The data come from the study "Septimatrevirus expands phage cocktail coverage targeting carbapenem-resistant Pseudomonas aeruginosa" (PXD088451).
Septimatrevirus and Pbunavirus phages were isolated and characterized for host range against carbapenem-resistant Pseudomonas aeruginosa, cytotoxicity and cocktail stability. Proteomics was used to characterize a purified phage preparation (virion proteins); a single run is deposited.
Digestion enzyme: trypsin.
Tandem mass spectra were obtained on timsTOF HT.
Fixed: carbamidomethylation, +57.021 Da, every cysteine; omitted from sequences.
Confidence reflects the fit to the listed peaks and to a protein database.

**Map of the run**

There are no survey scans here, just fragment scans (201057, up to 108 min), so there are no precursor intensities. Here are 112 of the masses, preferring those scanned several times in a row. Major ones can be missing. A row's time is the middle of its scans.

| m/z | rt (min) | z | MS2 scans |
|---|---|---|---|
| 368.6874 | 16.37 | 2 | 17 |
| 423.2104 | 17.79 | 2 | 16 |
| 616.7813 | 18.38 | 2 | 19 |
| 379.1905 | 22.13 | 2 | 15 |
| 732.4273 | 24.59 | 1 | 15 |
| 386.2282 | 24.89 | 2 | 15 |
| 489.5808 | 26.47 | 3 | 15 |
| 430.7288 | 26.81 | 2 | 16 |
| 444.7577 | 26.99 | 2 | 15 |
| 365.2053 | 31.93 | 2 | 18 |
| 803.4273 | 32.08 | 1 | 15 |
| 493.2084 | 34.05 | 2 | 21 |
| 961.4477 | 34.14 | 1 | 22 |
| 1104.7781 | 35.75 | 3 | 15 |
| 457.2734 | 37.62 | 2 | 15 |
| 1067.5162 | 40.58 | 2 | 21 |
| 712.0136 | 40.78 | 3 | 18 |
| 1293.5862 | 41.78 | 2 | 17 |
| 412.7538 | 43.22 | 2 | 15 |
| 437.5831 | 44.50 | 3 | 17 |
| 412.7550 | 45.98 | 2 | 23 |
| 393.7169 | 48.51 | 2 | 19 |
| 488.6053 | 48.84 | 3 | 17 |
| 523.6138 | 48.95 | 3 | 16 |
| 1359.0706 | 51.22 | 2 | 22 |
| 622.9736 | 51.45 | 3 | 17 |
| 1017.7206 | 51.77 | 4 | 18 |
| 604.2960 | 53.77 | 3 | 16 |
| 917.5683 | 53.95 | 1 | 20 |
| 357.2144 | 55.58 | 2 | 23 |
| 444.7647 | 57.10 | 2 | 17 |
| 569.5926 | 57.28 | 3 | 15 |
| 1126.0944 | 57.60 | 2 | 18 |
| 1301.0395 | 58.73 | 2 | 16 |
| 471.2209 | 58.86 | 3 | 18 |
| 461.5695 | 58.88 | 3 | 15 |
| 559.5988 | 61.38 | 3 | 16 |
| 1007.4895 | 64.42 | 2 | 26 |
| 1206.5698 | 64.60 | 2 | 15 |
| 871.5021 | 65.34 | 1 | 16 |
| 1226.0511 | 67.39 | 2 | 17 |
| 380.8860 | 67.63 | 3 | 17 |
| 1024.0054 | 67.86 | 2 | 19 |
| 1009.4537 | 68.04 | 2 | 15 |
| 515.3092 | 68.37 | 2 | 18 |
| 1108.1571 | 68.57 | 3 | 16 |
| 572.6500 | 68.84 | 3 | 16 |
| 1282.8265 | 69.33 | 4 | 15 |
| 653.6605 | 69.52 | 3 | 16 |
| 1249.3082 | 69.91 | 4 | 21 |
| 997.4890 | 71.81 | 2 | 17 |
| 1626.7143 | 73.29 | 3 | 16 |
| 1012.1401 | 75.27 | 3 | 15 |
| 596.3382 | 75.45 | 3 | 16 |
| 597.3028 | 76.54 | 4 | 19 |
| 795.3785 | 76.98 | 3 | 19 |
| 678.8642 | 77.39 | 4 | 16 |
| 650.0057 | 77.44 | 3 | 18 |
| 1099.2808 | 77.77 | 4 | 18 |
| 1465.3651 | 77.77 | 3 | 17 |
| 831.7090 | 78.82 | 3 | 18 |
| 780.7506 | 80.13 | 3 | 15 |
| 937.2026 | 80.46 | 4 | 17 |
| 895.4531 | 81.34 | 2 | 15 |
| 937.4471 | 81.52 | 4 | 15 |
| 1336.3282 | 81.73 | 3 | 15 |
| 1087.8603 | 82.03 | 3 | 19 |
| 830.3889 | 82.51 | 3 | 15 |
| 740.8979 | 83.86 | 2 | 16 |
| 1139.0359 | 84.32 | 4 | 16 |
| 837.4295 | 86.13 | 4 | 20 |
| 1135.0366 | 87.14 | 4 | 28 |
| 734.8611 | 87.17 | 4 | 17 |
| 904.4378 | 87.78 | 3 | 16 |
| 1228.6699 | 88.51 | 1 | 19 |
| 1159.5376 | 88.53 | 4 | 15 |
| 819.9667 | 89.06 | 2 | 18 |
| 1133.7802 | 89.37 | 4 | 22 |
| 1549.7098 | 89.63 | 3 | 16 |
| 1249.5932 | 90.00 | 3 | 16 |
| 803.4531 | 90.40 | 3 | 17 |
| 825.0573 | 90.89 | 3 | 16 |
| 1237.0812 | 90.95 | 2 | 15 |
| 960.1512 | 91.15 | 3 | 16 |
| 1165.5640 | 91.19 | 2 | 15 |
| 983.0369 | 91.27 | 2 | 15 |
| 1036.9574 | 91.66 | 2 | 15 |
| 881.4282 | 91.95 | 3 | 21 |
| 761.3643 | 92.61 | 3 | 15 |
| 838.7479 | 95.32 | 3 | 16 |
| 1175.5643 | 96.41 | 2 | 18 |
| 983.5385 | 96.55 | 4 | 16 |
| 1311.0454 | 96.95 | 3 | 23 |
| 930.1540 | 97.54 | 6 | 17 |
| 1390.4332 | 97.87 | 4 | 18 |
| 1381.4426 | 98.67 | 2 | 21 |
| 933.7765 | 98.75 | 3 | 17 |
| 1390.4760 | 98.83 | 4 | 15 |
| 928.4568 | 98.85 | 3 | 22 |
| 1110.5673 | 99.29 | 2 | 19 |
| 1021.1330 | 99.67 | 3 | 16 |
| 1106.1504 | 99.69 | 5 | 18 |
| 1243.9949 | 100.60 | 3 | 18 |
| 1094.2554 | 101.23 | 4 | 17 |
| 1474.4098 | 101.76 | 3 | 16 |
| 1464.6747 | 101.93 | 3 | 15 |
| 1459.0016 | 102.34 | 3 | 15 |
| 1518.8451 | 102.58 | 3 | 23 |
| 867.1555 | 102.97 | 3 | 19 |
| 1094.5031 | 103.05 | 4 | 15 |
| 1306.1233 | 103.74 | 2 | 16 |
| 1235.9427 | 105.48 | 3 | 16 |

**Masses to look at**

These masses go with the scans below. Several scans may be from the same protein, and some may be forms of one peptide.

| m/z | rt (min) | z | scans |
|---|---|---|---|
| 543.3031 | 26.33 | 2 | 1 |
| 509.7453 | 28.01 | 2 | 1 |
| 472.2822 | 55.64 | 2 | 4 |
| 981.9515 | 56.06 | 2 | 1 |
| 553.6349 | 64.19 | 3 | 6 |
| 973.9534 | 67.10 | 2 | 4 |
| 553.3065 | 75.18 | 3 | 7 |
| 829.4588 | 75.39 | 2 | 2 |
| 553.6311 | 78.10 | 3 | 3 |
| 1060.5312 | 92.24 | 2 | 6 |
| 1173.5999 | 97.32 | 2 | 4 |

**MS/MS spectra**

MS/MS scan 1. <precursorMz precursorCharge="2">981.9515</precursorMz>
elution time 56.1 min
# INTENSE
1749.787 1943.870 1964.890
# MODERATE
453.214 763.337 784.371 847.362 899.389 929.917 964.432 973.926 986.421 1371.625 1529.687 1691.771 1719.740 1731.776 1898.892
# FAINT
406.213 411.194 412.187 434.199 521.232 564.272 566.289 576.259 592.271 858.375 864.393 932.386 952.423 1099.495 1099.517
Peak annotations:
453.214: y3 +YDR
566.289: y4 +I
784.371: y6 +M[+15.9949]A
899.389: y7 +D
986.421: y8 +S
1099.517: y9 +L
1371.625: y12 +GNT
1529.687: y14 +SA
1749.787: y16 +GY
434.199: b4
521.232: b5 +S
592.271: b6 +A
763.337: b8 +GN
864.393: b9 +T
1731.776: y16-H2O
847.362: b9-NH3
Best match: NVGYSAGNTLSDM[+15.9949]AIYDR
P(correct): 99%
Other candidates: none

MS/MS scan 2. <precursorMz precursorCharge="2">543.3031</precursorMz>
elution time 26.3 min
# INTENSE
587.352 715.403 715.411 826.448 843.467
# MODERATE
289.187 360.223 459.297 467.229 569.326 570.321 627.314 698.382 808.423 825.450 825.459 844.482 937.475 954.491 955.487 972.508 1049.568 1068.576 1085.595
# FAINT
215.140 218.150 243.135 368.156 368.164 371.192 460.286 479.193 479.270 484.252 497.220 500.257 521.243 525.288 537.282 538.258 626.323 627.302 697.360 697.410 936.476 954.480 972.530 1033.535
Peak annotations:
218.150: y2 +AK
289.187: y3 +A
360.223: y4 +A
459.297: y5 +V
587.352: y6 +Q
715.411: y7 +Q
843.467: y8 +Q
972.508: y9 +E
243.135: b2 +LE
371.192: b3 +Q
627.314: b5 +QQ
570.321: y6-NH3
698.382: y7-NH3
826.448: y8-NH3
954.491: y9-H2O
955.487: y9-NH3
215.140: a2
1085.595: parent
484.252: int(QQQV)
Best match: LEQQQVAAAK
P(correct): 99%
Other candidates: none

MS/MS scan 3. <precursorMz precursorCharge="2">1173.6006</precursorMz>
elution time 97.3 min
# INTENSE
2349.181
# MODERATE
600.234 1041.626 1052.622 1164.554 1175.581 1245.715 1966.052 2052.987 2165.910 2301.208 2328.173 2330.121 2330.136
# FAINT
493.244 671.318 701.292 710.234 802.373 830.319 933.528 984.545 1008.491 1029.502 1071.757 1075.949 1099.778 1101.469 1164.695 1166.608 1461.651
Peak annotations:
1041.626: y11
1245.715: y13 +GF
600.234: b5
830.319: b7 +TE
1101.469: b10 +GTI
1461.651: b14
Best match: YESGYTEGTIGFGVDAIGLLGVK
P(correct): 60%
Other candidates: none

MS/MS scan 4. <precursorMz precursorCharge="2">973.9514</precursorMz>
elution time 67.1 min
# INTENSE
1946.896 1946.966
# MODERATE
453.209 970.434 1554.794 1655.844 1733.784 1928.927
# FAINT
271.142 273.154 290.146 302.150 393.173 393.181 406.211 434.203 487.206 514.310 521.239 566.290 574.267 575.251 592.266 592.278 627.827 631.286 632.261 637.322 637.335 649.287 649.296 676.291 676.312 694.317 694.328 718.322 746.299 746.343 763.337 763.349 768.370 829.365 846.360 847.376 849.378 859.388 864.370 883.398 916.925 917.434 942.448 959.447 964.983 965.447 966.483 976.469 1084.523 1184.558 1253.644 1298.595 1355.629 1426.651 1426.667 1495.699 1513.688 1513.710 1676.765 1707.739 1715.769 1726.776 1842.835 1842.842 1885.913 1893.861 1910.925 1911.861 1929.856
Against scan 1, the neutral mass is about 16.00 Da lighter. The peaks in common include scan 1's b4, b5, b6, b8, y3 and y4. Shifted by that mass: scan 1's y6 to 768.370, y7 to 883.398, y8 to 970.434, y12 to 1355.629, y14 to 1513.688.
Peak annotations:
290.146: y2 +DR
453.209: y3 +Y
566.290: y4 +I
637.335: y5 +A
768.370: y6 +M
883.398: y7 +D
970.434: y8 +S
1184.558: y10 +TL
1298.595: y11 +N
1355.629: y12 +G
1426.667: y13 +A
1513.688: y14 +S
1676.765: y15 +Y
1733.784: y16 +G
916.925: y17++ +V
271.142: b3 +NVG
434.203: b4 +Y
521.239: b5 +S
592.278: b6 +A
649.296: b7 +G
763.337: b8 +N
864.370: b9 +T
1495.699: y14-H2O
1715.769: y16-H2O
574.267: b6-H2O
575.251: b6-NH3
631.286: b7-H2O
632.261: b7-NH3
746.299: b8-NH3
846.360: b9-H2O
959.447: b10-H2O
406.211: a4
965.447: parent-NH3++
1946.896: parent
917.434: y17++ iso1
Best match: NVGYSAGNTLSDMAIYDR
P(correct): 99%
Other candidates: none

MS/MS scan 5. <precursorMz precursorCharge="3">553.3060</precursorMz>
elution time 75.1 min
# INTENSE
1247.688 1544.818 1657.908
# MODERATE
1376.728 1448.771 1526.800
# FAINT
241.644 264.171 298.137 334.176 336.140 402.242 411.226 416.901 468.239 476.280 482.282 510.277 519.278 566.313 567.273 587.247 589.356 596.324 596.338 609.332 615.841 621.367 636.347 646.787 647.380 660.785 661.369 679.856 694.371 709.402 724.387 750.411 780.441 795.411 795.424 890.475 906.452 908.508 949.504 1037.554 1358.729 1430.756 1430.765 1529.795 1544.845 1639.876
Peak annotations:
482.282: y4
241.644: y4++
596.324: y5 +N
709.402: y6 +L
780.441: y7 +A
908.508: y8 +Q
1037.554: y9 +E
519.278: y9++
1247.688: y11 +PL
1376.728: y12 +E
724.387: y13++ +A
1544.818: y14 +P
411.226: b4
621.367: b6 +PL
750.411: b7 +E
949.504: b9 +QA
510.277: y9-H2O++
615.841: y11-NH3++
1358.729: y12-H2O
679.856: y12-H2O++
1430.756: y13-NH3
1526.800: y14-H2O
264.171: b3-H2O
1657.908: parent
Best match: LPAEPLEQALNHLGR
P(correct): 99%
Other candidates: none

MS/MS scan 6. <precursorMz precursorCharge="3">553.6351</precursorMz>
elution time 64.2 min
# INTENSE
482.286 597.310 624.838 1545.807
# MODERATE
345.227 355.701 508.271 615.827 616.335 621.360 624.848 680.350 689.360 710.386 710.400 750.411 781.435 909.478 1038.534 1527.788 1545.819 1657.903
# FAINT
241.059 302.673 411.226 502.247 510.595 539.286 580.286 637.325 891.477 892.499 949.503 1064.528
Against scan 5, the neutral mass is about 0.99 Da heavier. Recurring here: that scan's b4, b6, b7, b9 and y4. Moved by the same mass: that scan's y5 to 597.310, y6 to 710.400, y7 to 781.435, y8 to 909.478, y9 to 1038.534.
Peak annotations:
345.227: y3 +LGR
482.286: y4 +H
597.310: y5 +N[+0.9840]
710.400: y6 +L
355.701: y6++
781.435: y7 +A
909.478: y8 +Q
1038.534: y9 +E
624.838: y11++ +PL
689.360: y12++ +E
1545.807: y14 +PA
411.226: b4
508.271: b5 +P
621.360: b6 +L
750.411: b7 +E
949.503: b9 +QA
580.286: y5-NH3
615.827: y11-H2O++
616.335: y11-NH3++
680.350: y12-H2O++
1527.788: y14-H2O
539.286: int(PLEQA)
637.325: int(PAEPLE)
Best match: LPAEPLEQALN[+0.9840]HLGR
P(correct): 99%
Other candidates: none

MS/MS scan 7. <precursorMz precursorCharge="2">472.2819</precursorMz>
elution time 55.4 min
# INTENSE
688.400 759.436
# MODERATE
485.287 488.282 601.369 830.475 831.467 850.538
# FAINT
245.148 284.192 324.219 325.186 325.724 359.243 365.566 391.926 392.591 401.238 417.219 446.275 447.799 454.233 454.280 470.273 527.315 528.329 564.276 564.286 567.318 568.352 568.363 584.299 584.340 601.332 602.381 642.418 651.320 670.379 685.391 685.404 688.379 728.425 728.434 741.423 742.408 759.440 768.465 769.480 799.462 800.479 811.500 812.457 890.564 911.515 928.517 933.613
Peak annotations:
359.243: y3 +ALR
488.282: y4 +E
601.369: y5 +L
688.400: y6 +S
759.436: y7 +A
830.475: y8 +A
470.273: y4-H2O
584.340: y5-NH3
741.423: y7-H2O
742.408: y7-NH3
812.457: y8-H2O
325.186: b4-H2O
567.318: b6-H2O
Best match: LAASLEALR
P(correct): 98%
Other candidates: none

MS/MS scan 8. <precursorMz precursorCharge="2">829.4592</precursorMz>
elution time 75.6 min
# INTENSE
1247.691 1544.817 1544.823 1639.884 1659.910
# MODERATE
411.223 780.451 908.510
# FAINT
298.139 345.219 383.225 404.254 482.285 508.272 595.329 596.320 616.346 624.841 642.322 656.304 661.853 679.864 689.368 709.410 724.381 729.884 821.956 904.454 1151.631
The same neutral mass as scan 5, in a different charge state. Shared peaks include that scan's y4, y5, y6, y7, y8, y11, y13++ and y14.
Peak annotations:
345.219: y3 +LGR
482.285: y4 +H
596.320: y5 +N
709.410: y6 +L
780.451: y7 +A
908.510: y8 +Q
1247.691: y11 +PLE
724.381: y13++ +AE
1544.817: y14 +P
411.223: b4
508.272: b5 +P
679.864: y12-H2O++
298.139: int(PAE)
Best match: LPAEPLEQALNHLGR
P(correct): 99%
Other candidates: none

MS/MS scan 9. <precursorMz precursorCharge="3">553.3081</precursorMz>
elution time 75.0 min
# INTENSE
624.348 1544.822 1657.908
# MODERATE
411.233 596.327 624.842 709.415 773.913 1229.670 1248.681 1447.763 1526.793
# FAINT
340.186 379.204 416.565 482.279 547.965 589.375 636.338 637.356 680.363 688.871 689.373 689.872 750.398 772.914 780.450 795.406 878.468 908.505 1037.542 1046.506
The same neutral mass as scan 8, at another charge. Recurring here: scan 8's y4, y5, y6, y7, y8 and y14.
Peak annotations:
482.279: y4
596.327: y5 +N
709.415: y6 +L
780.450: y7 +A
908.505: y8 +Q
1037.542: y9 +E
624.348: y11++ +PL
688.871: y12++ +E
1447.763: y13 +A
1544.822: y14 +P
772.914: y14++
750.398: b7
878.468: b8 +Q
1229.670: y11-H2O
680.363: y12-NH3++
1526.793: y14-H2O
1657.908: parent
340.186: int(EPL)
689.373: y12++ iso1
689.872: y12++ iso2
Best match: LPAEPLEQALNHLGR
P(correct): 99%
Other candidates: none

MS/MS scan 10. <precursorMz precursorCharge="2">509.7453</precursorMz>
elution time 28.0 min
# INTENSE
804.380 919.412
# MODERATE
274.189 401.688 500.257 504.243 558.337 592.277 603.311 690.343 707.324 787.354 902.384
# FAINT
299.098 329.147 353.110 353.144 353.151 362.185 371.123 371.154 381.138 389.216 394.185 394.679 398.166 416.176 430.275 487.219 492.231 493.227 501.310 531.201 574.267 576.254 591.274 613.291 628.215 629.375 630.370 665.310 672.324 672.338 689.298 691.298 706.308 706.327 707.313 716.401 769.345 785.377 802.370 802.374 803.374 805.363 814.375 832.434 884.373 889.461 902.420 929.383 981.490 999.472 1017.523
Peak annotations:
274.189: y2 +VR
389.216: y3 +D
504.243: y4 +D
603.311: y5 +V
690.343: y6 +S
804.380: y7 +N
919.412: y8 +D
329.147: b3 +VDN
416.176: b4 +S
487.219: y4-NH3
672.338: y6-H2O
787.354: y7-NH3
394.185: y7-NH3++
902.384: y8-NH3
398.166: b4-H2O
Best match: VDNSVDDVR
P(correct): 99%
Other candidates: none

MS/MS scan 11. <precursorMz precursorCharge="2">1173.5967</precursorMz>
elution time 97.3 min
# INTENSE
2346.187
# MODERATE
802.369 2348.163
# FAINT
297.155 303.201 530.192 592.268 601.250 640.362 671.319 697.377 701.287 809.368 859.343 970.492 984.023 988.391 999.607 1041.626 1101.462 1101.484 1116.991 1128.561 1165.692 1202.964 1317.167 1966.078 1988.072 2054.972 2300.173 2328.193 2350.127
Peak annotations:
303.201: y3 +GVK
1041.626: y11
984.023: y20++
701.287: b6
988.391: b9 +EGT
1101.484: b10 +I
2346.187: parent
Best match: YESGYTEGTIGFGVDAIGLLGVK
P(correct): 90%
Other candidates: none

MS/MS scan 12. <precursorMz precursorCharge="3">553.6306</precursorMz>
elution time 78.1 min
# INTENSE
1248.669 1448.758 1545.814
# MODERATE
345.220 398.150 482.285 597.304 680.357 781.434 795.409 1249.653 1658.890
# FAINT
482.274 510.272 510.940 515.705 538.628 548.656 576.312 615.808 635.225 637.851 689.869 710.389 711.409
The same precursor as scan 6, but 14 min later. Shared peaks include scan 6's y3, y4, y5, y6, y7 and y14.
Peak annotations:
345.220: y3 +LGR
482.285: y4 +H
597.304: y5 +N[+0.9840]
710.389: y6 +L
781.434: y7 +A
576.312: y10++ +LEQ
1248.669: y11 +P
1448.758: y13 +AE
1545.814: y14 +P
680.357: y12-H2O++
1658.890: parent
Best match: LPAEPLEQALN[+0.9840]HLGR
P(correct): 90%
Other candidates: none

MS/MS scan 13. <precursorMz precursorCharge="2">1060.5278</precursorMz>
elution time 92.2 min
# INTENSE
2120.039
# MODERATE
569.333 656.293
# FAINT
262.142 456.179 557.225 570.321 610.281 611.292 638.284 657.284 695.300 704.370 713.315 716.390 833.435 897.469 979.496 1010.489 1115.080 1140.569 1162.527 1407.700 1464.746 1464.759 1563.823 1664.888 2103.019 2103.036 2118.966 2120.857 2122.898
Peak annotations:
262.142: y2 +DK
569.333: y5 +PPI
716.390: y6 +F
1140.569: y9 +NFY
704.370: y12++ +PGL
1464.746: y13 +G
1563.823: y14 +V
1664.888: y15 +T
897.469: y16++ +E
456.179: b3 +YYE
557.225: b4 +T
656.293: b5 +V
713.315: b6 +G
638.284: b5-H2O
695.300: b6-H2O
2120.039: parent
Best match: YYETVGPGLNFYFPPIDK
P(correct): 99%
Other candidates: none

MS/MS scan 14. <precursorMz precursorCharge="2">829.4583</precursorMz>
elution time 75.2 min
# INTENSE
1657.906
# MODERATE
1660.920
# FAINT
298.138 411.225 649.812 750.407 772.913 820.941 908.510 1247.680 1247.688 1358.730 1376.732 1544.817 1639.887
The same neutral mass as scan 9, at another charge and at about the same time. The peaks in common include that scan's b7, y8, y14 and y14++.
Peak annotations:
908.510: y8
1247.688: y11 +PLE
1376.732: y12 +E
1544.817: y14 +PA
772.913: y14++
411.225: b4
750.407: b7 +PLE
1358.730: y12-H2O
820.941: parent-NH3++
1657.906: parent
298.138: int(PAE)
Best match: LPAEPLEQALNHLGR
P(correct): 90%
Other candidates: none

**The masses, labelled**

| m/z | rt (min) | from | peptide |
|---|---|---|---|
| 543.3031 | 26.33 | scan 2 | LEQQQVAAAK |
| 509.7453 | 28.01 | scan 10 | VDNSVDDVR |
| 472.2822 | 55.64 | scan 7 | LAASLEALR |
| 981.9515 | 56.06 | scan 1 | NVGYSAGNTLSDM[+15.9949]AIYDR |
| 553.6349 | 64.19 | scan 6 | LPAEPLEQALN[+0.9840]HLGR |
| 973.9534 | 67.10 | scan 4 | NVGYSAGNTLSDMAIYDR |
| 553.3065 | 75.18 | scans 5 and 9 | LPAEPLEQALNHLGR |
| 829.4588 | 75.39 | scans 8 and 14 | LPAEPLEQALNHLGR |
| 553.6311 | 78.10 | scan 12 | LPAEPLEQALN[+0.9840]HLGR |
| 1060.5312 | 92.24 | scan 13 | YYETVGPGLNFYFPPIDK |
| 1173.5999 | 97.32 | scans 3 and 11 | YESGYTEGTIGFGVDAIGLLGVK |